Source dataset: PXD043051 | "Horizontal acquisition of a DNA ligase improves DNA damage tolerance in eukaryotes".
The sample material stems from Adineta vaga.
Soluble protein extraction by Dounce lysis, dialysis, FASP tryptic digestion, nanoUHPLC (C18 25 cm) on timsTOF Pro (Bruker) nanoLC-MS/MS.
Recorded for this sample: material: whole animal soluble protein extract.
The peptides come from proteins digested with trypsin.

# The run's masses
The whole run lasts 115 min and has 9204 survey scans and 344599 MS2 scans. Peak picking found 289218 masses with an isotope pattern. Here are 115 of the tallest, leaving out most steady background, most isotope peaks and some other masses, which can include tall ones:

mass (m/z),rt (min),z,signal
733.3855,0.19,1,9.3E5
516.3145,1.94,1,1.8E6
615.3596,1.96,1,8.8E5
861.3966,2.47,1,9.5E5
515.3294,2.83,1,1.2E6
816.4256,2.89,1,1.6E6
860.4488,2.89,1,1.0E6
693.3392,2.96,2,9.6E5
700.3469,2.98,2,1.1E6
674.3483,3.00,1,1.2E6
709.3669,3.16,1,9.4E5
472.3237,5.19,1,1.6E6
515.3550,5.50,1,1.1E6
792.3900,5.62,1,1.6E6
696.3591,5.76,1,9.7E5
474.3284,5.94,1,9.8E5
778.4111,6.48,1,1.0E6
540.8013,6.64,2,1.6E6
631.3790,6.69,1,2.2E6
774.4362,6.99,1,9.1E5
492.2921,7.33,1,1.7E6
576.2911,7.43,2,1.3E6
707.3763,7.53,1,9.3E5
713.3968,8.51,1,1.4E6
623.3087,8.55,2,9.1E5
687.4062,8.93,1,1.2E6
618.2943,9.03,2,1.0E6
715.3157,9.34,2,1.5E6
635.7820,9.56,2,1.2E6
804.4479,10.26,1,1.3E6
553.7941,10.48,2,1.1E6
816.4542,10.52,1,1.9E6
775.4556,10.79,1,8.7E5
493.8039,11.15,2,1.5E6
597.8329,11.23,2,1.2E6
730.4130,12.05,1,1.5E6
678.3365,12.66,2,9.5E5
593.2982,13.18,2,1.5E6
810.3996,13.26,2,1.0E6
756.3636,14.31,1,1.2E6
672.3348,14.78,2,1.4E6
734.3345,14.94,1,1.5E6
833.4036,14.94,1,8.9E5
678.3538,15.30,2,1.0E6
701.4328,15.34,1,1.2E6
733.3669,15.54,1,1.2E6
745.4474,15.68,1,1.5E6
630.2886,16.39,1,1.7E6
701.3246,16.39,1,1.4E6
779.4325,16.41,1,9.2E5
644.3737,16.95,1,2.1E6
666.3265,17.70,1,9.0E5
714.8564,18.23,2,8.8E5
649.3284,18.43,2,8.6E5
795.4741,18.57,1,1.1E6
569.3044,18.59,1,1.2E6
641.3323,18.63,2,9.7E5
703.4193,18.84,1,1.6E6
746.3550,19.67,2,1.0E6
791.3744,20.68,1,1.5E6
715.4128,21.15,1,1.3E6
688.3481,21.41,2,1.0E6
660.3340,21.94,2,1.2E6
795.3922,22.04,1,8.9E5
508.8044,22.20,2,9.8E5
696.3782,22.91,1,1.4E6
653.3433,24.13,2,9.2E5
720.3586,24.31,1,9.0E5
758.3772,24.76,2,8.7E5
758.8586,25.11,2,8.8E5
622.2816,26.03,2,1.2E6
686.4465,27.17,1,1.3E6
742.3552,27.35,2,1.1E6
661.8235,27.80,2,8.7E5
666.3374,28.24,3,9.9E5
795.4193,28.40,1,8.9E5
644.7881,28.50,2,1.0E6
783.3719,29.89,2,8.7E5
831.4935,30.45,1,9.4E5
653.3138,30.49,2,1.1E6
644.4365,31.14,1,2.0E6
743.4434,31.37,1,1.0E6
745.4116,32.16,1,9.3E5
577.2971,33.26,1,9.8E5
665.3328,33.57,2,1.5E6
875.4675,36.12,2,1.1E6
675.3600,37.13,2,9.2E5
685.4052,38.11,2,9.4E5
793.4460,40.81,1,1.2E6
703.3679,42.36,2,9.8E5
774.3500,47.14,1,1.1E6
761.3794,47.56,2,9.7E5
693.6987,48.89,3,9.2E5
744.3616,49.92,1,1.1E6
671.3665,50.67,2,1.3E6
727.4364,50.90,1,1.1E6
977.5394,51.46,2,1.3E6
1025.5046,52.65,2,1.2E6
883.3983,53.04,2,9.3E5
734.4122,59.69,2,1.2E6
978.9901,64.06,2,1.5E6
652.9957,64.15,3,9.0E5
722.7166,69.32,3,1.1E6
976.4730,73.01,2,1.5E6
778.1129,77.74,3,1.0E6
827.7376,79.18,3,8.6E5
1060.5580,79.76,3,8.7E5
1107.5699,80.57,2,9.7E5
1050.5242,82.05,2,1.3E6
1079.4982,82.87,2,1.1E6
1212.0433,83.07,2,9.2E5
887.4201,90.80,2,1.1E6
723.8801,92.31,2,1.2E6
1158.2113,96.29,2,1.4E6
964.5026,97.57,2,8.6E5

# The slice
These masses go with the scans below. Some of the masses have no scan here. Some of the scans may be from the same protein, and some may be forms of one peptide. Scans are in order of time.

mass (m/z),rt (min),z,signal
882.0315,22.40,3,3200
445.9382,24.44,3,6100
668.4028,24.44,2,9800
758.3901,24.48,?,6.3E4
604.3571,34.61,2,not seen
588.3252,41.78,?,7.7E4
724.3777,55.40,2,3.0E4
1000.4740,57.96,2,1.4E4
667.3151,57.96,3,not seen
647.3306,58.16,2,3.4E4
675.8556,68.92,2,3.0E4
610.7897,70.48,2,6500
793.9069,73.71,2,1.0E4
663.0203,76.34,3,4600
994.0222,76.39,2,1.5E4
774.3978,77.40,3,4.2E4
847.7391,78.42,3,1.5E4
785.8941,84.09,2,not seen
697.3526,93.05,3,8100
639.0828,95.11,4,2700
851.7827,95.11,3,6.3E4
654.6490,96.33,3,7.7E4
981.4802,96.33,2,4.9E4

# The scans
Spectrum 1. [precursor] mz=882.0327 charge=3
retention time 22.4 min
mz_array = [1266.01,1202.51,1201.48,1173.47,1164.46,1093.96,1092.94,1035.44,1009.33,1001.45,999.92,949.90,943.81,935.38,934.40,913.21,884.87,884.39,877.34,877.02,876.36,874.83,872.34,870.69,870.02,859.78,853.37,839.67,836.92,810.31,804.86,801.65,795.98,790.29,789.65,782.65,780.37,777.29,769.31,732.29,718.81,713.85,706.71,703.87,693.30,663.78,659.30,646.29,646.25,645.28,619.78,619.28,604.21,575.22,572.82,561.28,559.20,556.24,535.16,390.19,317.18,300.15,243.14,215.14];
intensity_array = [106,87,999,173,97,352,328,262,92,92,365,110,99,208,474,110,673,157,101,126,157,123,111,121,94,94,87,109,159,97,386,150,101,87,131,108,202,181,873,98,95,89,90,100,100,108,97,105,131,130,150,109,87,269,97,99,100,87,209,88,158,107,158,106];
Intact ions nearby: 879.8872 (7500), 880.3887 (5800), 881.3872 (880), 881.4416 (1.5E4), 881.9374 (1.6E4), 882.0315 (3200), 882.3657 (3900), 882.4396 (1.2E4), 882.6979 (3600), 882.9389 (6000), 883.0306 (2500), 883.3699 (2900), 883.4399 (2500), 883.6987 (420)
Peptide call: no reliable match

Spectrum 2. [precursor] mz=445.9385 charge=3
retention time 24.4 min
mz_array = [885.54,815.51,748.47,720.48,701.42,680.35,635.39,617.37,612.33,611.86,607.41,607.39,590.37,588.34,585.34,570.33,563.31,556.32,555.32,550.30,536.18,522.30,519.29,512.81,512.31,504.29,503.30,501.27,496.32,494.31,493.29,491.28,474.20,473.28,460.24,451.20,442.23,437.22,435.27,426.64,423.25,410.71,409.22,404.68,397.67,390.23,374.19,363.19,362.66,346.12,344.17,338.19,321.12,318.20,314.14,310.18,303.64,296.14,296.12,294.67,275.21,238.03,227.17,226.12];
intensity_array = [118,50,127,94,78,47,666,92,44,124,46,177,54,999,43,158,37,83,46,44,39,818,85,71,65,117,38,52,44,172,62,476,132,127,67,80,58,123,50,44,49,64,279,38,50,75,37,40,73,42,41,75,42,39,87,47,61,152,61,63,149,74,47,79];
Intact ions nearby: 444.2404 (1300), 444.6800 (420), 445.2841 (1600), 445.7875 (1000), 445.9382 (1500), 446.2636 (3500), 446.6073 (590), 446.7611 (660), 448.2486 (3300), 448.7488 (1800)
Peptide call: LLSHAIIPTDKK
Reliability: near certain, 99%
Close rivals: none
Fragment ions:
| m/z | ion |
|---|---|
| 227.17 | b2 |
| 275.21 | y2 |
| 294.67 | y5²⁺ |
| 296.14 | internal SHA |
| 314.14 | internal PTD |
| 318.20 | b6²⁺ |
| 390.23 | y3 |
| 409.22 | internal LSHA |
| 435.27 | internal HAII |
| 442.23 | internal PTDK |
| 473.28 | y4-H2O |
| 491.28 | y4 |
| 494.31 | a5 |
| 504.29 | b5-H2O |
| 522.30 | b5 |
| 555.32 | y10²⁺ |
| 570.33 | y5-H2O |
| 588.34 | y5 |
| 607.39 | a6 |
| 611.86 | y11²⁺ |
| 635.39 | b6 |
| 701.42 | y6 |
| 748.47 | b7 |
| 885.54 | y8 |

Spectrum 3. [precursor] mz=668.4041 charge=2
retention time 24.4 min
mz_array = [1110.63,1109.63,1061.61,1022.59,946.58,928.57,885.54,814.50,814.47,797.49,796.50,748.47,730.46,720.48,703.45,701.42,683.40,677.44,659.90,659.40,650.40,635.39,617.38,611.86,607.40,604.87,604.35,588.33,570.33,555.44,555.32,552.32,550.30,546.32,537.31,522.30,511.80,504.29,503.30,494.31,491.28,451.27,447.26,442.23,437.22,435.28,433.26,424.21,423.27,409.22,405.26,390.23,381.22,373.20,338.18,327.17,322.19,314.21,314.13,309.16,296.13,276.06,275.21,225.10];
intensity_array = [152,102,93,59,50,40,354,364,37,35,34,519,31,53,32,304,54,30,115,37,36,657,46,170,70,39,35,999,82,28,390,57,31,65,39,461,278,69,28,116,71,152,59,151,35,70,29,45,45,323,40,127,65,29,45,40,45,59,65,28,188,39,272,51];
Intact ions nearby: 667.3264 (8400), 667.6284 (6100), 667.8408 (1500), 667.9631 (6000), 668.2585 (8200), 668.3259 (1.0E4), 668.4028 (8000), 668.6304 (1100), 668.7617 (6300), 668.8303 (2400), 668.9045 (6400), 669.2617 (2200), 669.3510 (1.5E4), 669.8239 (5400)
Same neutral mass as scan 2, at another charge and at about the same time. Shared peaks include scan 2's y2, y3, y4, y5, y6, y8, y10²⁺ and y11²⁺.
Peptide call: LLSHAIIPTDKK
Reliability: near certain, 99%
Close rivals: none
Fragment ions:
| m/z | ion |
|---|---|
| 275.21 | y2 |
| 296.13 | internal SHA |
| 314.21 | b3 |
| 322.19 | internal HAI |
| 338.18 | internal LSH |
| 373.20 | y3-NH3 |
| 390.23 | y3 |
| 409.22 | internal LSHA |
| 423.27 | b8²⁺ |
| 433.26 | b4-H2O |
| 442.23 | internal PTDK |
| 451.27 | b4 |
| 491.28 | y4 |
| 494.31 | a5 |
| 504.29 | b5-H2O |
| 511.80 | y9²⁺ |
| 522.30 | b5 |
| 546.32 | y10-H2O²⁺ |
| 555.32 | y10²⁺ |
| 570.33 | y5-H2O |
| 588.33 | y5 |
| 607.40 | a6 |
| 611.86 | y11²⁺ |
| 617.38 | b6-H2O |
| 635.39 | b6 |
| 659.40 | precursor-H2O²⁺ |
| 683.40 | y6-H2O |
| 701.42 | y6 |
| 720.48 | a7 |
| 730.46 | b7-H2O |
| 748.47 | b7 |
| 796.50 | y7-H2O |
| 814.50 | y7 |
| 885.54 | y8 |
| 928.57 | b9-H2O |
| 946.58 | b9 |
| 1022.59 | y9 |
| 1061.61 | b10 |
| 1109.63 | y10 |

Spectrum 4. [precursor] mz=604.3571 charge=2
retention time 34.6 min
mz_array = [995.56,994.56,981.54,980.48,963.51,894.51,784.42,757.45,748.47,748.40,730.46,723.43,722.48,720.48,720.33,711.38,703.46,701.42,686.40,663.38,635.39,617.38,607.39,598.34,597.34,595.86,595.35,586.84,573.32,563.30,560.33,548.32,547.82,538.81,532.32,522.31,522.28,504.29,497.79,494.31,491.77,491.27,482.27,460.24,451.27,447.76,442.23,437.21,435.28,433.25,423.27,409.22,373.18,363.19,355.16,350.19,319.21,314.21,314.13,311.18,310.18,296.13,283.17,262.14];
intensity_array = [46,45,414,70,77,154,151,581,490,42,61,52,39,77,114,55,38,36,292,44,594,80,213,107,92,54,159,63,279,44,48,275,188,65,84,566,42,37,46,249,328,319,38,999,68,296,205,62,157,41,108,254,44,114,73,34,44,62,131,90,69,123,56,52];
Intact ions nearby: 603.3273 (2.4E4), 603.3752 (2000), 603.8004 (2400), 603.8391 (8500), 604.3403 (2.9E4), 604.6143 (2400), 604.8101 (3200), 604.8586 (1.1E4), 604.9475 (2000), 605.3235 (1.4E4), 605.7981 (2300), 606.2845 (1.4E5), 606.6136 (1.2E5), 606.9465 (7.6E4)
Relative to scan 3, the neutral mass is about 128.09 Da lighter. The peaks in common include that scan's b3, b4, b5, b6, b7 and b8²⁺. Moved by the same mass: that scan's y3 to 262.14 (y2 here), y4 to 363.19 (y3 here), y5 to 460.24 (y4 here), y6 to 573.32 (y5 here), y7 to 686.40 (y6 here).
Peptide call: LLSHAIIPTDK
Reliability: near certain, 99%
Close rivals: none
Fragment ions:
| m/z | ion |
|---|---|
| 262.14 | y2 |
| 296.13 | internal SHA |
| 314.13 | internal PTD |
| 314.21 | b3 |
| 363.19 | y3 |
| 409.22 | internal LSHA |
| 423.27 | b8²⁺ |
| 433.25 | b4-H2O |
| 435.28 | internal HAII |
| 442.23 | y4-H2O |
| 447.76 | y8²⁺ |
| 451.27 | b4 |
| 460.24 | y4 |
| 482.27 | y9-H2O²⁺ |
| 491.27 | y9²⁺ |
| 491.77 | y9²⁺ M+1 |
| 494.31 | a5 |
| 504.29 | b5-H2O |
| 522.31 | b5 |
| 538.81 | y10-H2O²⁺ |
| 547.82 | y10²⁺ |
| 573.32 | y5 |
| 595.35 | precursor-H2O²⁺ |
| 607.39 | a6 |
| 617.38 | b6-H2O |
| 635.39 | b6 |
| 686.40 | y6 |
| 720.48 | a7 |
| 730.46 | b7-H2O |
| 748.47 | b7 |
| 757.45 | y7 |
| 894.51 | y8 |
| 981.54 | y9 |

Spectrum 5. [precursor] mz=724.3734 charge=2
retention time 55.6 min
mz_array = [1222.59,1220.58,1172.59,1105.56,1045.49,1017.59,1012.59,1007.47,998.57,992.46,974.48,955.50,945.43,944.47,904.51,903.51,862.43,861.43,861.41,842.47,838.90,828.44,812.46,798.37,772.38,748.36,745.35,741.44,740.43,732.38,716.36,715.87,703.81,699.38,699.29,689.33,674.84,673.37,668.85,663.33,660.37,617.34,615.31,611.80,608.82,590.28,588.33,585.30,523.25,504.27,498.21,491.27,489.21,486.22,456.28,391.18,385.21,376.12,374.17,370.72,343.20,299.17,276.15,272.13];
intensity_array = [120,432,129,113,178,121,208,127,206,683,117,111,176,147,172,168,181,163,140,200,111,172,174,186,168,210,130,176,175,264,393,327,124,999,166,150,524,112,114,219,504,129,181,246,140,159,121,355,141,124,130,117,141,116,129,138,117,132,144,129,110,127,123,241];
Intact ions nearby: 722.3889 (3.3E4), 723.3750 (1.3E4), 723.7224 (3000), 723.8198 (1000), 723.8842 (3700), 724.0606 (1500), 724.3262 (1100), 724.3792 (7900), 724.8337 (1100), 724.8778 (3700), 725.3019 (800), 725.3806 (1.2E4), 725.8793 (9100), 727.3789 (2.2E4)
Peptide call: VKDIMEDIIDEK
Reliability: near certain, 99%
Close rivals: none
Fragment ions:
| m/z | ion |
|---|---|
| 276.15 | y2 |
| 343.20 | b3 |
| 376.12 | internal MED |
| 391.18 | y3 |
| 456.28 | b4 |
| 504.27 | y4 |
| 674.84 | y11²⁺ |
| 715.87 | precursor-NH3²⁺ |
| 716.36 | b6 |
| 732.38 | y6 |
| 861.41 | y7 |
| 944.47 | b8 |
| 992.46 | y8 |
| 1105.56 | y9 |
| 1172.59 | b10 |
| 1220.58 | y10 |

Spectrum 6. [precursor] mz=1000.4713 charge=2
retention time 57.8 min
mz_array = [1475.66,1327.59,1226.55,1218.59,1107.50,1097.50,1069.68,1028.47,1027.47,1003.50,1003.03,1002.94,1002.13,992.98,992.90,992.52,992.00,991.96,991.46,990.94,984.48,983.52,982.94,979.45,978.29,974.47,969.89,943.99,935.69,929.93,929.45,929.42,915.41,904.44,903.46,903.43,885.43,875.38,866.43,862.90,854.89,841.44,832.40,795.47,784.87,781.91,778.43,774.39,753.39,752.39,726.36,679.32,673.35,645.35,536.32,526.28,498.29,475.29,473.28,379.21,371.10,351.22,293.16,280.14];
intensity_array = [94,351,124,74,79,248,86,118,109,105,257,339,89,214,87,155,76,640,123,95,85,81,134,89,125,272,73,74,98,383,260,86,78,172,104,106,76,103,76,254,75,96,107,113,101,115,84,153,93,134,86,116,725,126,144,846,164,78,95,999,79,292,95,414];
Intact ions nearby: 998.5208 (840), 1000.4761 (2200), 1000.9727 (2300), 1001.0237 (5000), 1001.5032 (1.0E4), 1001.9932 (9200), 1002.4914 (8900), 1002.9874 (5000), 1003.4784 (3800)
Peptide call: AAHVFFTEAC[Carbamidomethyl]NSELFTR
Reliability: near certain, 99%
Close rivals: none
Fragment ions:
| m/z | ion |
|---|---|
| 280.14 | b3 |
| 351.22 | a4 |
| 379.21 | b4 |
| 498.29 | a5 |
| 526.28 | b5 |
| 536.32 | y4 |
| 645.35 | a6 |
| 673.35 | b6 |
| 752.39 | y6 |
| 774.39 | b7 |
| 862.90 | b15²⁺ |
| 866.43 | y7 |
| 885.43 | b8-H2O |
| 903.43 | b8 |
| 929.42 | y15²⁺ |
| 974.47 | b9 |
| 991.46 | precursor-H2O²⁺ |
| 991.96 | precursor-NH3²⁺ |
| 1097.50 | y9 |
| 1226.55 | y10 |
| 1327.59 | y11 |

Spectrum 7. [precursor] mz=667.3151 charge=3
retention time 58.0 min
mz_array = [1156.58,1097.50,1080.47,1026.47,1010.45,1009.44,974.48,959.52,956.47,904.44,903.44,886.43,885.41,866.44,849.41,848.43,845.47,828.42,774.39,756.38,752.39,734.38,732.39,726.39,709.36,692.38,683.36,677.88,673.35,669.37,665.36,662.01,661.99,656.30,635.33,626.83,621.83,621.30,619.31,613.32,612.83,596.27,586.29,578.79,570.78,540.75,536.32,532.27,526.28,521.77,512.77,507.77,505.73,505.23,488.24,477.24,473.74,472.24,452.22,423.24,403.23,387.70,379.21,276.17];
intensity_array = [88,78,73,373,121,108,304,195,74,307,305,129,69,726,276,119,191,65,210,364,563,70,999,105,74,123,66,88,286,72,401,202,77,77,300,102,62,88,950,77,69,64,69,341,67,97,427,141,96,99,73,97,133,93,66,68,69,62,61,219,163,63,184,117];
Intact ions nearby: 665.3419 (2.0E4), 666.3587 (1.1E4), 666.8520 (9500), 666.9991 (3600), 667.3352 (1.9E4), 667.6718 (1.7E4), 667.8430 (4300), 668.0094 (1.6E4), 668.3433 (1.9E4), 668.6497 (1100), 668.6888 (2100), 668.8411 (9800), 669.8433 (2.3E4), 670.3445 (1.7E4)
Same neutral mass as scan 6, in a different charge state and at about the same time. Recurring here: scan 6's b6, b7, b8, b9, y4, y6, y7 and y9.
Peptide call: AAHVFFTEAC[Carbamidomethyl]NSELFTR
Reliability: near certain, 99%
Close rivals: none
Fragment ions:
| m/z | ion |
|---|---|
| 276.17 | y2 |
| 379.21 | b4 |
| 387.70 | b7²⁺ |
| 423.24 | y3 |
| 452.22 | b8²⁺ |
| 477.24 | internal SELF |
| 526.28 | b5 |
| 536.32 | y4 |
| 540.75 | y9-NH3²⁺ |
| 665.36 | y5 |
| 673.35 | b6 |
| 734.38 | y6-H2O |
| 752.39 | y6 |
| 756.38 | b7-H2O |
| 774.39 | b7 |
| 848.43 | y7-H2O |
| 849.41 | y7-NH3 |
| 866.44 | y7 |
| 903.44 | b8 |
| 904.44 | b8 M+1 |
| 956.47 | b9-H2O |
| 974.48 | b9 |
| 1009.44 | y8-NH3 |
| 1010.45 | y8-NH3 M+1 |
| 1026.47 | y8 |
| 1080.47 | y9-NH3 |
| 1097.50 | y9 |

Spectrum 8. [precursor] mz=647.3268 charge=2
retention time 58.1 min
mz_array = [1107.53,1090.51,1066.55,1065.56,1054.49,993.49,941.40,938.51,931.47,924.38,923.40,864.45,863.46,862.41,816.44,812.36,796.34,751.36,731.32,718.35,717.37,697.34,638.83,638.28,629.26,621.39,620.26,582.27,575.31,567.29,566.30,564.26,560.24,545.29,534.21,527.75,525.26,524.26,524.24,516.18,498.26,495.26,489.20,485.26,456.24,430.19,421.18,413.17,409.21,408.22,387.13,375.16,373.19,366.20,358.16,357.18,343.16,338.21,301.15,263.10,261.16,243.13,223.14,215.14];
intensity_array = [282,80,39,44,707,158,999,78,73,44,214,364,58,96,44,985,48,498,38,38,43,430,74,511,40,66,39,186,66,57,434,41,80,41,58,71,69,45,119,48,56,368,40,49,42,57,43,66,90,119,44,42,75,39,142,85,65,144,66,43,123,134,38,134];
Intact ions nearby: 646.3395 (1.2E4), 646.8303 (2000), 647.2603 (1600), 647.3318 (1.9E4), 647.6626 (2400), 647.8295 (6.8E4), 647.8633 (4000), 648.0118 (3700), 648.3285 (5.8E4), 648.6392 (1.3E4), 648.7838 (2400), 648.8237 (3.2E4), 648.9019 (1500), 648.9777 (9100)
Peptide call: SVNELINDFDK
Reliability: very likely, 90%
Close rivals: none
Fragment ions:
| m/z | ion |
|---|---|
| 301.15 | b3 |
| 343.16 | internal VNE |
| 357.18 | internal NEL |
| 409.21 | y3 |
| 413.17 | b4-NH3 |
| 430.19 | b4 |
| 456.24 | internal VNEL |
| 524.24 | y4 |
| 525.26 | b5-H2O |
| 638.28 | y5 |
| 751.36 | y6 |
| 864.45 | y7 |
| 993.49 | y8 |
| 1090.51 | y9-NH3 |
| 1107.53 | y9 |

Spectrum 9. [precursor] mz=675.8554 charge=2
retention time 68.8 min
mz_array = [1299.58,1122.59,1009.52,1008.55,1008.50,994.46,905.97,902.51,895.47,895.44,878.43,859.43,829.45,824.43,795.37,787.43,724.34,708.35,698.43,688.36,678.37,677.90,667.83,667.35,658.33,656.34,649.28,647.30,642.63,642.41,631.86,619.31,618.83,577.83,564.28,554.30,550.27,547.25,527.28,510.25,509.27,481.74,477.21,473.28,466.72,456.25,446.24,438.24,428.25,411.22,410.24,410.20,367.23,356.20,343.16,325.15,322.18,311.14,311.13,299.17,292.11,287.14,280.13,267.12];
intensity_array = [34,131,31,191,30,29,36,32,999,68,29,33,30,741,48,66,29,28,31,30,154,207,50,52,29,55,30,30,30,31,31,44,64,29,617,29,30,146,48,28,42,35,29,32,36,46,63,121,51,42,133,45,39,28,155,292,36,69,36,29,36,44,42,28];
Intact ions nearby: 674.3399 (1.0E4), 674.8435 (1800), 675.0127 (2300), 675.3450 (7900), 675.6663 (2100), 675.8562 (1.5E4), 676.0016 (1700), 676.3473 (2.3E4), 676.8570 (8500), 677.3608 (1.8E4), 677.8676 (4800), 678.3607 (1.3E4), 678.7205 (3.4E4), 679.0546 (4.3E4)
Peptide call: EVNIAFLPYER
Reliability: near certain, 99%
Close rivals: none
Fragment ions:
| m/z | ion |
|---|---|
| 325.15 | b3-H2O |
| 343.16 | b3 |
| 428.25 | a4 |
| 438.24 | b4-H2O |
| 446.24 | internal NIAF |
| 456.25 | b4 |
| 509.27 | b5-H2O |
| 527.28 | b5 |
| 547.25 | y4-NH3 |
| 564.28 | y4 |
| 656.34 | b6-H2O |
| 667.35 | precursor-NH3²⁺ |
| 787.43 | b7 |
| 824.43 | y6 |
| 895.47 | y7 |
| 1008.55 | y8 |
| 1122.59 | y9 |

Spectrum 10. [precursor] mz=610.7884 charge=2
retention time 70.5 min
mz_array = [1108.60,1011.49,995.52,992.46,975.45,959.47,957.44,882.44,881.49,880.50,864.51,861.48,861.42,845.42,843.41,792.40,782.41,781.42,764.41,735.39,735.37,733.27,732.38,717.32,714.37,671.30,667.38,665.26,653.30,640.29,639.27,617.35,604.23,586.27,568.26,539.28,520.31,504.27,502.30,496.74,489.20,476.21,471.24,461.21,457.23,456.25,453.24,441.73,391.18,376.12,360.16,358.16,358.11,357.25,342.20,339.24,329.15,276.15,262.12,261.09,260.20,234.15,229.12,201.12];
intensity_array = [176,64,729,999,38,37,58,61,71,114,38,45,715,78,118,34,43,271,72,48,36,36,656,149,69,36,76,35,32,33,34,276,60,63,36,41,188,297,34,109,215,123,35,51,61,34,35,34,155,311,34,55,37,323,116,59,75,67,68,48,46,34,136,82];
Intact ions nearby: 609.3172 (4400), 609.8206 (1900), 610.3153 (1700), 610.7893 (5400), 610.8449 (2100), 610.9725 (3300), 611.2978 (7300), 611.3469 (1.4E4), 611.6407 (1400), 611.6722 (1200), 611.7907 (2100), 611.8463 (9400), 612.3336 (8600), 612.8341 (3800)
Compared with scan 5, this peptide measures about 227.17 Da lighter. Recurring here: scan 5's y2, y3, y4, y6, y7 and y8. Shifted by that mass: scan 5's b6 to 489.20 (b4 here), b8 to 717.32 (b6 here).
Peptide call: DIMEDIIDEK
Reliability: near certain, 99%
Close rivals: none
Fragment ions:
| m/z | ion |
|---|---|
| 201.12 | a2 |
| 229.12 | b2 |
| 276.15 | y2 |
| 358.11 | internal MED-H2O |
| 360.16 | b3 |
| 376.12 | internal MED |
| 391.18 | y3 |
| 457.23 | internal DIID |
| 471.24 | internal EDII |
| 489.20 | b4 |
| 496.74 | y8²⁺ |
| 504.27 | y4 |
| 604.23 | b5 |
| 617.35 | y5 |
| 714.37 | y6-H2O |
| 717.32 | b6 |
| 732.38 | y6 |
| 843.41 | y7-H2O |
| 861.42 | y7 |
| 975.45 | y8-NH3 |
| 992.46 | y8 |
Probable second peptide in the scan: IIDVNFYPLK, 2+, precursor 611.35. Ions: b3 342.20, y3 357.25, y4 520.31, y5 667.38, y6 781.42, y7 880.50, y8 995.52, y9 1108.60

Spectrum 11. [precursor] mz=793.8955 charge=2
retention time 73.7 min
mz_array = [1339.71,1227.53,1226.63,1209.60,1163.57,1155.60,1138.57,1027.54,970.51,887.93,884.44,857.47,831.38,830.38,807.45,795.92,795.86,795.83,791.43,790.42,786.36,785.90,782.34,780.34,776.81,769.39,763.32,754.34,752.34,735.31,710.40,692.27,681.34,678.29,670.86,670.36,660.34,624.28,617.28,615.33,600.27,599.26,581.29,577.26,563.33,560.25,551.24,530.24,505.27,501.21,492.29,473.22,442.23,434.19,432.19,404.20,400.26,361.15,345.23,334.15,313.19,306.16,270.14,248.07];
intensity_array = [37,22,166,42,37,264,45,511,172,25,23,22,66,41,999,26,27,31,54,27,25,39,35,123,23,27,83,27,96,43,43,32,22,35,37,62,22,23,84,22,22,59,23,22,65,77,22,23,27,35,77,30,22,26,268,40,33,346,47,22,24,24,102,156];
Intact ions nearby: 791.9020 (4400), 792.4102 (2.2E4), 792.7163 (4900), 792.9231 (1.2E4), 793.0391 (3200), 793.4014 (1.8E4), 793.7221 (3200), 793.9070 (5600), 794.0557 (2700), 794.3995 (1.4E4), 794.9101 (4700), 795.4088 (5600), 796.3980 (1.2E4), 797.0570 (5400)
Peptide call: unknown

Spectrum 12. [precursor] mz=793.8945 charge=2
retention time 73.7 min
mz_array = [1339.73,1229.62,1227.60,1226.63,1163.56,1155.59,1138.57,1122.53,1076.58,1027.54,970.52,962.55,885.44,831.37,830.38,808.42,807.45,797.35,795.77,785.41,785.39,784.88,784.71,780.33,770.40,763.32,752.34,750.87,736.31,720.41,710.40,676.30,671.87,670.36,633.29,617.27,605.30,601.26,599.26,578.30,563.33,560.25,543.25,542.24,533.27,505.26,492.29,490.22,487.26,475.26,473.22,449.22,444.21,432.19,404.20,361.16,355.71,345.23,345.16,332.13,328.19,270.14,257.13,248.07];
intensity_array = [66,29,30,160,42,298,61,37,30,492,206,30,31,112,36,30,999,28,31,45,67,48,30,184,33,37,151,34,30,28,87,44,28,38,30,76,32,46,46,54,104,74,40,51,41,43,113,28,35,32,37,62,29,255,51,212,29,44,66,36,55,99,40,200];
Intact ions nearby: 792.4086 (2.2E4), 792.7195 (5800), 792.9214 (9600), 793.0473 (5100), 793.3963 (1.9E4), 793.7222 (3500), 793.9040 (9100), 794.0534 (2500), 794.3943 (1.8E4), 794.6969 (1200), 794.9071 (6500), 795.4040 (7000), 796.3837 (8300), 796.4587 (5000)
Peptide call: no reliable match

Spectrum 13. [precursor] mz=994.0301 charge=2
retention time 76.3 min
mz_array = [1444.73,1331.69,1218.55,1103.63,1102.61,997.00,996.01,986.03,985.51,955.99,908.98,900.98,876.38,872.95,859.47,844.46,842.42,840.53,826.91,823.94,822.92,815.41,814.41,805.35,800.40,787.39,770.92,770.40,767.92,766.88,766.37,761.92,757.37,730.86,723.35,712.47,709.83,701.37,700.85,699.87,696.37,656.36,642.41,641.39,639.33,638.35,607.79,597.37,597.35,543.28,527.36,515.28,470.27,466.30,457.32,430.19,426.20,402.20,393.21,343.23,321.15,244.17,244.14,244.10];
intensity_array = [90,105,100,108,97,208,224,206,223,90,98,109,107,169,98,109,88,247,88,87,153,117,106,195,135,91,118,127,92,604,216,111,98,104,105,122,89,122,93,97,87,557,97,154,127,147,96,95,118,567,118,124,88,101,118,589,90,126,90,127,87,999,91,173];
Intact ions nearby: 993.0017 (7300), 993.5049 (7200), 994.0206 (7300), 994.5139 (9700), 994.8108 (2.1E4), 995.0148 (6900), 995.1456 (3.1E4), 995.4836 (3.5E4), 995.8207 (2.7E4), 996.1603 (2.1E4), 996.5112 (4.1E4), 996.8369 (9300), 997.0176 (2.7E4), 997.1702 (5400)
Compared with scan 8, this peptide measures about 693.41 Da heavier. Recurring here: that scan's b4. Shifted by that mass: scan 8's y3 to 1102.61 (y10 here), y5 to 1331.69 (y12 here).
Peptide call: SVNELINDFDKANALVPK
Reliability: near certain, 99%
Close rivals: none
Fragment ions:
| m/z | ion |
|---|---|
| 244.17 | y2 |
| 343.23 | y3 |
| 402.20 | a4 |
| 430.19 | b4 |
| 515.28 | a5 |
| 527.36 | y5 |
| 543.28 | b5 |
| 638.35 | b6-H2O |
| 639.33 | b6-NH3 |
| 641.39 | y6 |
| 656.36 | b6 |
| 730.86 | b13²⁺ |
| 757.37 | b14-H2O²⁺ |
| 766.37 | b14²⁺ |
| 770.40 | b7 |
| 770.92 | y14-NH3²⁺ |
| 814.41 | b15-NH3²⁺ |
| 822.92 | b15²⁺ |
| 840.53 | y8 |
| 900.98 | y16²⁺ |
| 985.51 | precursor-NH3²⁺ |
| 1102.61 | y10 |
| 1331.69 | y12 |

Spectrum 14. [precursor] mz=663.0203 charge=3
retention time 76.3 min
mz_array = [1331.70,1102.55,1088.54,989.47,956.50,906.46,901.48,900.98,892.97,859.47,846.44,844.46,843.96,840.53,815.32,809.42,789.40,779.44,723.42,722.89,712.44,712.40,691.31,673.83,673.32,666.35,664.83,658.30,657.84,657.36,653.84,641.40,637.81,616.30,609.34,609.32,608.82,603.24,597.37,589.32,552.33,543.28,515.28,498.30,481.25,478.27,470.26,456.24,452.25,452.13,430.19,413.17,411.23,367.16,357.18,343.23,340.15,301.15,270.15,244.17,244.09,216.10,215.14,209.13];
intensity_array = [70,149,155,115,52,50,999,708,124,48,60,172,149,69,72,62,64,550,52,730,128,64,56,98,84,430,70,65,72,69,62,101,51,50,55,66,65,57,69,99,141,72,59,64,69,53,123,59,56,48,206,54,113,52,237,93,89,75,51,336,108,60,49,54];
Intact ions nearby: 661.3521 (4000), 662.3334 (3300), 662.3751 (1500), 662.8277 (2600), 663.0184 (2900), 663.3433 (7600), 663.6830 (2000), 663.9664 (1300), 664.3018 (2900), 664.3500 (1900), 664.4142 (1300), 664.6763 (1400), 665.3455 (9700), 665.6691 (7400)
Same neutral mass as scan 13, at another charge and at about the same time. The peaks in common include scan 13's b4, b5, y2, y3, y6, y8, y12 and y16²⁺.
Peptide call: SVNELINDFDKANALVPK
Reliability: near certain, 99%
Close rivals: none
Fragment ions:
| m/z | ion |
|---|---|
| 216.10 | internal NE-CO |
| 244.09 | internal NE |
| 244.17 | y2 |
| 301.15 | b3 |
| 343.23 | y3 |
| 357.18 | internal NEL |
| 413.17 | b4-NH3 |
| 430.19 | b4 |
| 456.24 | internal VNEL |
| 470.26 | internal NELI |
| 543.28 | b5 |
| 609.32 | y11²⁺ |
| 641.40 | y6 |
| 657.36 | precursor-NH3³⁺ |
| 657.84 | y12-NH3²⁺ |
| 664.83 | b12-H2O²⁺ |
| 666.35 | y12²⁺ |
| 673.83 | b12²⁺ |
| 712.44 | y7 |
| 722.89 | y13²⁺ |
| 779.44 | y14²⁺ |
| 840.53 | y8 |
| 843.96 | y15²⁺ |
| 844.46 | y15²⁺ M+1 |
| 900.98 | y16²⁺ |
| 901.48 | y16²⁺ M+1 |
| 1331.70 | y12 |

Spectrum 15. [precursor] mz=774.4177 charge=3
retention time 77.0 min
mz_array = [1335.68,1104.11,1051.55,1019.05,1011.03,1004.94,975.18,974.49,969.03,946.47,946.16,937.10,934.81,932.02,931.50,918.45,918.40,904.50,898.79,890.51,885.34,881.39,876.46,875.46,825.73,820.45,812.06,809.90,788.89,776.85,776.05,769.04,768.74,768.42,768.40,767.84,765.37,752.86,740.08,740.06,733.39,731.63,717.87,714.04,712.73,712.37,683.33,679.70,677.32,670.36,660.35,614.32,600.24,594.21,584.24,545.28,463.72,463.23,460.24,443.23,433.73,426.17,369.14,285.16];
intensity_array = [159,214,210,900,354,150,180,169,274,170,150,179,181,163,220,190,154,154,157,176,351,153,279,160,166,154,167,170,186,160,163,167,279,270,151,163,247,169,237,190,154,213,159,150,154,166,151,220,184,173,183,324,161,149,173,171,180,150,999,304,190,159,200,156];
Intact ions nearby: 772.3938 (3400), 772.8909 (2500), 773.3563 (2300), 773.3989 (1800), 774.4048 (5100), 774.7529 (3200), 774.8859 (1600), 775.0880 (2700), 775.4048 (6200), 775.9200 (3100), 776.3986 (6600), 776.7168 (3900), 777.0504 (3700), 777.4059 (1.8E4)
Peptide call: NGITEENLDKLLSHAIIPTDK
Reliability: toss-up, 60%
Close rivals: none
Fragment ions:
| m/z | ion |
|---|---|
| 285.16 | b3 |
| 460.24 | y4 |
| 614.32 | b11²⁺ |
| 768.42 | precursor-H2O³⁺ |
| 768.74 | precursor-NH3³⁺ |
| 809.90 | b15-NH3²⁺ |
| 931.50 | b17²⁺ |
| 1019.05 | y18²⁺ |
| 1104.11 | y20²⁺ |

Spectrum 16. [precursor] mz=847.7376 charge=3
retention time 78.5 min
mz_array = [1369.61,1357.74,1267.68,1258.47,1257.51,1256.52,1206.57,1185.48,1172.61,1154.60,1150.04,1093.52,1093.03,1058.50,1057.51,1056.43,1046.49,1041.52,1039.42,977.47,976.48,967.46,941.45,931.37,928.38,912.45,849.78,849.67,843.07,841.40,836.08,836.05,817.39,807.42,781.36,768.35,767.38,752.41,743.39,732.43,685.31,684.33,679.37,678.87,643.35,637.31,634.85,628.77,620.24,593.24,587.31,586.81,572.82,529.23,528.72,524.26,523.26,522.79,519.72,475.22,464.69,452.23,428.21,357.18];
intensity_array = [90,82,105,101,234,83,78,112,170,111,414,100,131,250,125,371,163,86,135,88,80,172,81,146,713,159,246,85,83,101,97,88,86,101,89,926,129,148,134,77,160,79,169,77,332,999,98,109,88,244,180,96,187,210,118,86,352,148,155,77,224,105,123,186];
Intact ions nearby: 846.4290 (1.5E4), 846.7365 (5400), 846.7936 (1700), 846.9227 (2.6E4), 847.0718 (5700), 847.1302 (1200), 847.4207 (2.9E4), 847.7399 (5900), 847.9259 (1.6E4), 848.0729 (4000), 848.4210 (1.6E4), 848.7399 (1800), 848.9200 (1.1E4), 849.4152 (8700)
Peptide call: ELNAYALHFIIAEQC[Carbamidomethyl]MNAYNR
Reliability: near certain, 99%
Close rivals: none
Fragment ions:
| m/z | ion |
|---|---|
| 357.18 | b3 |
| 428.21 | b4 |
| 452.23 | y3 |
| 464.69 | y7²⁺ |
| 523.26 | y4 |
| 528.72 | y8²⁺ |
| 586.81 | b10²⁺ |
| 593.24 | y9²⁺ |
| 620.24 | y10-NH3²⁺ |
| 628.77 | y10²⁺ |
| 634.85 | b11-NH3²⁺ |
| 637.31 | y5 |
| 643.35 | b11²⁺ |
| 678.87 | b12²⁺ |
| 685.31 | y11²⁺ |
| 743.39 | b13²⁺ |
| 768.35 | y6 |
| 807.42 | b14²⁺ |
| 912.45 | b8 |
| 928.38 | y7 |
| 967.46 | y16-NH3²⁺ |
| 1039.42 | y8-NH3 |
| 1041.52 | b9-H2O |
| 1056.43 | y8 |
| 1057.51 | y17²⁺ |
| 1093.03 | y18²⁺ |
| 1150.04 | y19²⁺ |
| 1154.60 | b10-H2O |
| 1172.61 | b10 |
| 1185.48 | y9 |
| 1206.57 | y20²⁺ |
| 1256.52 | y10 |
| 1267.68 | b11-H2O |
| 1369.61 | y11 |

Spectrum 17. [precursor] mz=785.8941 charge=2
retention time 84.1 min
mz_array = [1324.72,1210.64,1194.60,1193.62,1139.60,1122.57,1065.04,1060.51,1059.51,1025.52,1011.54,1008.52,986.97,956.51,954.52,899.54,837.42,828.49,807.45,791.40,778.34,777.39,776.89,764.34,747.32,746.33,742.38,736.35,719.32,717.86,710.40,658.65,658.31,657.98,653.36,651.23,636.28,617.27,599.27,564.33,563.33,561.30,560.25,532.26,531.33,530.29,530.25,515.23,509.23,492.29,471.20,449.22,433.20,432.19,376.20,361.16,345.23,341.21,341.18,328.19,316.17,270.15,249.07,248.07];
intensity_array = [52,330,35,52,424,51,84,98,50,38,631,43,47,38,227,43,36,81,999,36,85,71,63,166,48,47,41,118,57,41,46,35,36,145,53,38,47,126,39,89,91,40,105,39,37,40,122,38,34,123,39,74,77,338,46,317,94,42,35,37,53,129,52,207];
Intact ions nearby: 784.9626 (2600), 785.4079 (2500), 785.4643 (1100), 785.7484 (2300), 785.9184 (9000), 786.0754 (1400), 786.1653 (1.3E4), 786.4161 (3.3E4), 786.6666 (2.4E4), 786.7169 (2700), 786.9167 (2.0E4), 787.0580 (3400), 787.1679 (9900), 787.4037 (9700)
Peptide call: SC[Carbamidomethyl]LAQGFPFAFGLR
Reliability: near certain, 99%
Close rivals: none
Fragment ions:
| m/z | ion |
|---|---|
| 248.07 | b2 |
| 316.17 | internal PFA |
| 328.19 | y3-NH3 |
| 345.23 | y3 |
| 361.16 | b3 |
| 432.19 | b4 |
| 449.22 | internal GFPF |
| 492.29 | y4 |
| 560.25 | b5 |
| 563.33 | y5 |
| 599.27 | b6-H2O |
| 617.27 | b6 |
| 710.40 | y6 |
| 736.35 | a7 |
| 742.38 | y13²⁺ |
| 746.33 | b7-H2O |
| 747.32 | b7-NH3 |
| 764.34 | b7 |
| 776.89 | precursor-H2O²⁺ |
| 777.39 | precursor-H2O²⁺ M+1 |
| 807.45 | y7 |
| 954.52 | y8 |
| 1011.54 | y9 |
| 1122.57 | y10-NH3 |
| 1139.60 | y10 |
| 1193.62 | y11-NH3 |
| 1210.64 | y11 |

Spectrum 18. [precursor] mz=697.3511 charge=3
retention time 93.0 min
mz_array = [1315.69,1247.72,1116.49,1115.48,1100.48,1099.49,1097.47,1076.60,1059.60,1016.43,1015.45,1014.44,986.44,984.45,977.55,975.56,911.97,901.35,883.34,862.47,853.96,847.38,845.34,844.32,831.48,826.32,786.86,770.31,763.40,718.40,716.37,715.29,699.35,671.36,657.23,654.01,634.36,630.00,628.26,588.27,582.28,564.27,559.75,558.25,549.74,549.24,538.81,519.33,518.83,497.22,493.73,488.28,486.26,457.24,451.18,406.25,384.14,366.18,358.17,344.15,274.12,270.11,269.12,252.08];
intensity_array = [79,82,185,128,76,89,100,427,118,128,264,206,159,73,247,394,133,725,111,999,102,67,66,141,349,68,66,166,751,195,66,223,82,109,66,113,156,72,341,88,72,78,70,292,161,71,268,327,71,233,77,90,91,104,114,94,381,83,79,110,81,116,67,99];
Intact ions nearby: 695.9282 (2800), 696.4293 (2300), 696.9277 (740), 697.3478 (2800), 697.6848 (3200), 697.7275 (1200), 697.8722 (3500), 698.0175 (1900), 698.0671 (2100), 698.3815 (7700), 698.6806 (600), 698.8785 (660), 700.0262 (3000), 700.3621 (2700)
Peptide call: MHDIMSEGITIVEDIMKK
Reliability: near certain, 99%
Close rivals: none
Fragment ions:
| m/z | ion |
|---|---|
| 344.15 | internal VED |
| 366.18 | internal HDI |
| 384.14 | b3 |
| 406.25 | y3 |
| 451.18 | b8²⁺ |
| 488.28 | y8²⁺ |
| 497.22 | b4 |
| 519.33 | y4 |
| 538.81 | y9²⁺ |
| 549.24 | b10-H2O²⁺ |
| 558.25 | b10²⁺ |
| 628.26 | b5 |
| 634.36 | y5 |
| 715.29 | b6 |
| 763.40 | y6 |
| 826.32 | b7-H2O |
| 844.32 | b7 |
| 853.96 | y15²⁺ |
| 862.47 | y7 |
| 883.34 | b8-H2O |
| 901.35 | b8 |
| 975.56 | y8 |
| 1014.44 | b9 |
| 1076.60 | y9 |
| 1097.47 | b10-H2O |
| 1115.48 | b10 |

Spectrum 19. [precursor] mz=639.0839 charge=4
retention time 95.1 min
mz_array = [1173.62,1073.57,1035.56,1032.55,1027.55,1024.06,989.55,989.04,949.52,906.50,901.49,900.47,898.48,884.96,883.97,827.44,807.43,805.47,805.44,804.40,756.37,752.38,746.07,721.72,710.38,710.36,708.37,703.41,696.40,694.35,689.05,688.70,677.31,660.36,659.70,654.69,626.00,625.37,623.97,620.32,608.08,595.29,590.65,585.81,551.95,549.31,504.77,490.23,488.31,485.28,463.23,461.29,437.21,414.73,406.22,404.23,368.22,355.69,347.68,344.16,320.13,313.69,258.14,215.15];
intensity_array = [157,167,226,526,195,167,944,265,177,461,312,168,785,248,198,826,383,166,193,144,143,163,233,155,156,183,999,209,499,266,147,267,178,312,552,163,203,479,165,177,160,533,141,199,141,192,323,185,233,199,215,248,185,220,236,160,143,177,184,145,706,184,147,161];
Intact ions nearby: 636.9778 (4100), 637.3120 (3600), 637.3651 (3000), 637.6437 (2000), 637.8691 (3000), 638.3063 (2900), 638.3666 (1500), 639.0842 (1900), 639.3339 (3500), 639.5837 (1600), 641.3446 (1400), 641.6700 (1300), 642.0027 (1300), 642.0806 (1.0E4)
Peptide call: GFDAVSPLLHELTFQAMAHDLLK
Reliability: near certain, 99%
Close rivals: none
Fragment ions:
| m/z | ion |
|---|---|
| 320.13 | b3 |
| 461.29 | internal PLLH |
| 488.31 | y4 |
| 490.23 | b5 |
| 504.77 | y9-H2O²⁺ |
| 551.95 | y14³⁺ |
| 625.37 | y5 |
| 659.70 | y17³⁺ |
| 688.70 | y18³⁺ |
| 696.40 | y6 |
| 703.41 | internal PLLHEL |
| 721.72 | y19³⁺ |
| 827.44 | y7 |
| 883.97 | y15²⁺ |
| 898.48 | y8 |
| 900.47 | b9 |
| 989.04 | y17²⁺ |
| 1032.55 | y18²⁺ |
| 1073.57 | y19-NH3²⁺ |
| 1173.62 | y10 |

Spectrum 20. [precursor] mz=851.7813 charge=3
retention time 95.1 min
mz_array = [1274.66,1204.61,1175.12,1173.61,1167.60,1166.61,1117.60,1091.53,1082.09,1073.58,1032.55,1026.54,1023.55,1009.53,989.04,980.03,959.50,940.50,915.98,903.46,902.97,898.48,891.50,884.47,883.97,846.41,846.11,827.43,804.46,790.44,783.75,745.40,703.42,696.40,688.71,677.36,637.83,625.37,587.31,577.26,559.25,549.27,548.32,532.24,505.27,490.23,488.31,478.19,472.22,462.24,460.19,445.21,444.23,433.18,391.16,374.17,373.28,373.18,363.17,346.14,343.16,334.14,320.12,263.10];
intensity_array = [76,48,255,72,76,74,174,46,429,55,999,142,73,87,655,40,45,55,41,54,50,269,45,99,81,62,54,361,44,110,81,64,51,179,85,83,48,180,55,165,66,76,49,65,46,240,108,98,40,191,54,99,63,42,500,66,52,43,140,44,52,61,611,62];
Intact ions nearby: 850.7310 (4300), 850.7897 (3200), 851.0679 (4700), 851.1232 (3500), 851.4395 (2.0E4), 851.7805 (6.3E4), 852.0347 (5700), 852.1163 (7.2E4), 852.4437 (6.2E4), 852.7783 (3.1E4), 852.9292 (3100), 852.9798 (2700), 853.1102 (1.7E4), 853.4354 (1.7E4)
The same neutral mass as scan 19, at another charge and at about the same time. The peaks in common include that scan's y4, y5, y6, y8, y10, y15²⁺, y17²⁺ and y18²⁺.
Peptide call: GFDAVSPLLHELTFQAMAHDLLK
Reliability: near certain, 99%
Close rivals: none
Fragment ions:
| m/z | ion |
|---|---|
| 263.10 | internal FD |
| 320.12 | b3 |
| 334.14 | internal FDA |
| 363.17 | a4 |
| 373.28 | y3 |
| 391.16 | b4 |
| 462.24 | a5 |
| 472.22 | b5-H2O |
| 488.31 | y4 |
| 490.23 | b5 |
| 549.27 | a6 |
| 559.25 | b6-H2O |
| 577.26 | b6 |
| 587.31 | y10²⁺ |
| 625.37 | y5 |
| 637.83 | y11²⁺ |
| 696.40 | y6 |
| 703.42 | internal PLLHEL |
| 745.40 | y20³⁺ |
| 783.75 | y21³⁺ |
| 883.97 | y15²⁺ |
| 884.47 | y15²⁺ M+1 |
| 898.48 | y8 |
| 940.50 | y16²⁺ |
| 980.03 | y17-H2O²⁺ |
| 989.04 | y17²⁺ |
| 1023.55 | y18-H2O²⁺ |
| 1026.54 | y9 |
| 1032.55 | y18²⁺ |
| 1073.58 | y19-NH3²⁺ |
| 1082.09 | y19²⁺ |
| 1117.60 | y20²⁺ |
| 1166.61 | y21-NH3²⁺ |
| 1173.61 | y10 |
| 1175.12 | y21²⁺ |
| 1274.66 | y11 |

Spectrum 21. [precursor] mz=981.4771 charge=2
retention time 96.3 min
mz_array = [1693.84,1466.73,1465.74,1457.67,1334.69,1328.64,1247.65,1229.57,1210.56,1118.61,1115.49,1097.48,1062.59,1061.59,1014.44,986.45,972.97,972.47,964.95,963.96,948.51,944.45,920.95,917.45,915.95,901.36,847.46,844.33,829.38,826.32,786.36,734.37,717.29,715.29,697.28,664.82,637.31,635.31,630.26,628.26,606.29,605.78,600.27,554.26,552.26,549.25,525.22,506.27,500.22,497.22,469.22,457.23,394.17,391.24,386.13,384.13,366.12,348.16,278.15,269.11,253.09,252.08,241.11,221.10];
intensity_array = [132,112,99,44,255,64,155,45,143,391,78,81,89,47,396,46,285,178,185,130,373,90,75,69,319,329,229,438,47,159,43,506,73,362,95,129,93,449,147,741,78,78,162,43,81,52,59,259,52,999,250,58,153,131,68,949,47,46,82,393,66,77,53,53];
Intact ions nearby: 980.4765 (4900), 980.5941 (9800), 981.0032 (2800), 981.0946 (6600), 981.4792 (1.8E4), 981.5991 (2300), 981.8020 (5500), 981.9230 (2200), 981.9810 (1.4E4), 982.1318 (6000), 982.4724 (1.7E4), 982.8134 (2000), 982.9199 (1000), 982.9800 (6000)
Relative to scan 18, this peptide measures about 128.09 Da lighter. Recurring here: scan 18's b3, b4, b5, b6, b7, b8, b9 and b10. Shifted by that mass: that scan's y3 to 278.15 (y2 here), y4 to 391.24 (y3 here), y5 to 506.27 (y4 here), y6 to 635.31 (y5 here), y7 to 734.37 (y6 here).
Peptide call: MHDIMSEGITIVEDIMK
Reliability: near certain, 99%
Close rivals: none
Fragment ions:
| m/z | ion |
|---|---|
| 241.11 | a2 |
| 253.09 | internal HD |
| 269.11 | b2 |
| 278.15 | y2 |
| 366.12 | b3-H2O |
| 384.13 | b3 |
| 391.24 | y3 |
| 457.23 | internal IVED |
| 469.22 | a4 |
| 497.22 | b4 |
| 506.27 | y4 |
| 549.25 | b10-H2O²⁺ |
| 600.27 | a5 |
| 605.78 | b11-H2O²⁺ |
| 606.29 | b11-H2O²⁺ M+1 |
| 628.26 | b5 |
| 635.31 | y5 |
| 697.28 | b6-H2O |
| 715.29 | b6 |
| 734.37 | y6 |
| 786.36 | b14²⁺ |
| 826.32 | b7-H2O |
| 844.33 | b7 |
| 847.46 | y7 |
| 901.36 | b8 |
| 915.95 | y16²⁺ |
| 948.51 | y8 |
| 972.47 | precursor-H2O²⁺ |
| 972.97 | precursor-NH3²⁺ |
| 986.45 | a9 |
| 1014.44 | b9 |
| 1061.59 | y9 |
| 1097.48 | b10-H2O |
| 1115.49 | b10 |
| 1118.61 | y10 |
| 1210.56 | b11-H2O |
| 1247.65 | y11 |
| 1334.69 | y12 |
| 1465.74 | y13 |
| 1466.73 | y13 M+1 |
| 1693.84 | y15 |

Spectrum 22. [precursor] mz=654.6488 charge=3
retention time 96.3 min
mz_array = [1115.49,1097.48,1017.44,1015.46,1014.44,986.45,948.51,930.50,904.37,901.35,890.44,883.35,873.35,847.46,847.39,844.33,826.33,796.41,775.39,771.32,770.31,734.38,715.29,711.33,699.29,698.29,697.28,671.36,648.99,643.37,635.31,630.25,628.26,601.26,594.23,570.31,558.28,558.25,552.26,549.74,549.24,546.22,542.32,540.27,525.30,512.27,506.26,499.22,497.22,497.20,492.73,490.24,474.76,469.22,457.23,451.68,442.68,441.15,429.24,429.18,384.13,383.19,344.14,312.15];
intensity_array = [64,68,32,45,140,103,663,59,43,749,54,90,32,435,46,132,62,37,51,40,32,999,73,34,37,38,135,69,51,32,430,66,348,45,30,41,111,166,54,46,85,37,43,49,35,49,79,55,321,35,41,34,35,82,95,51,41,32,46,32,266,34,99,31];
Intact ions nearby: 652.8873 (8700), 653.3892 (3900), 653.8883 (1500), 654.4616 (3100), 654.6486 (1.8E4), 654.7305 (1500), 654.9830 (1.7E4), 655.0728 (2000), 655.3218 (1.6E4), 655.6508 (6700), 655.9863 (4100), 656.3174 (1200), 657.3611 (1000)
Same neutral mass as scan 21, at another charge and at about the same time. Shared peaks include that scan's b8, b9, b10, y4, y5, y6, y7 and y8.
Peptide call: MHDIMSEGITIVEDIMK
Reliability: near certain, 99%
Close rivals: none
Fragment ions:
| m/z | ion |
|---|---|
| 384.13 | b3 |
| 457.23 | internal IVED |
| 469.22 | a4 |
| 497.22 | b4 |
| 506.26 | y4 |
| 549.24 | b10-H2O²⁺ |
| 558.25 | b10²⁺ |
| 628.26 | b5 |
| 635.31 | y5 |
| 697.28 | b6-H2O |
| 715.29 | b6 |
| 734.38 | y6 |
| 826.33 | b7-H2O |
| 844.33 | b7 |
| 847.46 | y7 |
| 883.35 | b8-H2O |
| 901.35 | b8 |
| 930.50 | y8-H2O |
| 948.51 | y8 |
| 986.45 | a9 |
| 1014.44 | b9 |
| 1097.48 | b10-H2O |
| 1115.49 | b10 |

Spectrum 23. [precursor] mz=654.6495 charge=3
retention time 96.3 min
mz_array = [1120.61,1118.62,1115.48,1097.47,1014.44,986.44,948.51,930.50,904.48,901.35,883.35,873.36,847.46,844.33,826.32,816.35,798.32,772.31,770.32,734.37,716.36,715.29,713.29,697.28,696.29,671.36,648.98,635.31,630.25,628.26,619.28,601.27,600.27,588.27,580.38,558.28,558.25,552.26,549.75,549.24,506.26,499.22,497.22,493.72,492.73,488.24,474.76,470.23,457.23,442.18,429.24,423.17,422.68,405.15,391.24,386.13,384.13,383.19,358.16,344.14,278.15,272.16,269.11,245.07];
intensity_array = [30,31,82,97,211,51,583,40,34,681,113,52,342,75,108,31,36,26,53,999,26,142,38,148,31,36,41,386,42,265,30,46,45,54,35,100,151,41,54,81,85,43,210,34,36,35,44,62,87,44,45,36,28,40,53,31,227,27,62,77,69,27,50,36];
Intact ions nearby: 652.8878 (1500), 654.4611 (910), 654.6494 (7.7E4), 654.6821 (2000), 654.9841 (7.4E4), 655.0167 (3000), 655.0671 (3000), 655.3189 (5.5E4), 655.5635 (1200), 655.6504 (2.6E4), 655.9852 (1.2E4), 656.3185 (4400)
The same precursor as scan 22 and at about the same time. The peaks in common include that scan's b9, b10, b10²⁺, y4, y5, y6, y7 and y8.
Peptide call: MHDIMSEGITIVEDIMK
Reliability: near certain, 99%
Close rivals: none
Fragment ions:
| m/z | ion |
|---|---|
| 269.11 | b2 |
| 272.16 | internal GIT |
| 278.15 | y2 |
| 344.14 | internal VED |
| 358.16 | internal EDI |
| 384.13 | b3 |
| 391.24 | y3 |
| 405.15 | internal MSEG |
| 422.68 | b7²⁺ |
| 442.18 | b8-H2O²⁺ |
| 457.23 | internal IVED |
| 474.76 | y8²⁺ |
| 497.22 | b4 |
| 506.26 | y4 |
| 549.24 | b10-H2O²⁺ |
| 558.25 | b10²⁺ |
| 600.27 | a5 |
| 628.26 | b5 |
| 635.31 | y5 |
| 648.98 | precursor-NH3³⁺ |
| 697.28 | b6-H2O |
| 715.29 | b6 |
| 716.36 | y6-H2O |
| 734.37 | y6 |
| 826.32 | b7-H2O |
| 844.33 | b7 |
| 847.46 | y7 |
| 873.36 | a8 |
| 883.35 | b8-H2O |
| 901.35 | b8 |
| 930.50 | y8-H2O |
| 948.51 | y8 |
| 986.44 | a9 |
| 1014.44 | b9 |
| 1097.47 | b10-H2O |
| 1115.48 | b10 |
| 1118.62 | y10 |

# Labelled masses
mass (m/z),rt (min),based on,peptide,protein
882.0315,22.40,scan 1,unassigned,-
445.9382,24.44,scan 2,LLSHAIIPTDKK,a variant or close relative of Uncharacterized protein (A0A813T2R2)
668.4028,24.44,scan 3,LLSHAIIPTDKK,a variant or close relative of Uncharacterized protein (A0A813T2R2)
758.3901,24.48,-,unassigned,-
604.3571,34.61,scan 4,LLSHAIIPTDK,a variant or close relative of Uncharacterized protein (A0A813T2R2)
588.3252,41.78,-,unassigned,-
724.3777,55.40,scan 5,VKDIMEDIIDEK,a variant or close relative of Uncharacterized protein (A0A813T2R2)
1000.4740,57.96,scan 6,AAHVFFTEAC[Carbamidomethyl]NSELFTR,Uncharacterized protein (A0A813T2R2)
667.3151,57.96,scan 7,AAHVFFTEAC[Carbamidomethyl]NSELFTR,Uncharacterized protein (A0A813T2R2)
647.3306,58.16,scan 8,SVNELINDFDK,Uncharacterized protein (A0A813T2R2)
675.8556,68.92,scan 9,EVNIAFLPYER,Uncharacterized protein (A0A813T2R2)
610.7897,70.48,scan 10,DIMEDIIDEK,a variant or close relative of Uncharacterized protein (A0A813T2R2)
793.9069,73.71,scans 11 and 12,unassigned,-
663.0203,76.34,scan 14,SVNELINDFDKANALVPK,Uncharacterized protein (A0A813T2R2)
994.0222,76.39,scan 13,SVNELINDFDKANALVPK,Uncharacterized protein (A0A813T2R2)
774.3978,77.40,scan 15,NGITEENLDKLLSHAIIPTDK (uncertain),"a variant or close relative of Uncharacterized protein (A0A813T2R2), if the peptide is right"
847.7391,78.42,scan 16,ELNAYALHFIIAEQC[Carbamidomethyl]MNAYNR,a variant or close relative of Uncharacterized protein (A0A813T2R2)
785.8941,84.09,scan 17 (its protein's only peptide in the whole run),SC[Carbamidomethyl]LAQGFPFAFGLR,RanBP2-type domain-containing protein (A0A814TBR3) (rests on one peptide)
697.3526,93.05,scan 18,MHDIMSEGITIVEDIMKK,Uncharacterized protein (A0A813T2R2)
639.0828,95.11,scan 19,GFDAVSPLLHELTFQAMAHDLLK,a variant or close relative of Uncharacterized protein (A0A813T2R2)
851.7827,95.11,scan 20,GFDAVSPLLHELTFQAMAHDLLK,a variant or close relative of Uncharacterized protein (A0A813T2R2)
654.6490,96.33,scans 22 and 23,MHDIMSEGITIVEDIMK,Uncharacterized protein (A0A813T2R2)
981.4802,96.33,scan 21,MHDIMSEGITIVEDIMK,Uncharacterized protein (A0A813T2R2)

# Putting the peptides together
- Scans 2, 3, 4, 5, 6, 7, 8, 9, 10, 13, 14, 16, 18, 19, 20, 21, 22 and 23: 12 peptides of Uncharacterized protein (XAT740_LOCUS3321, A0A813T2R2, Adineta ricciae) or of its close relatives. Scan 15 may belong here too.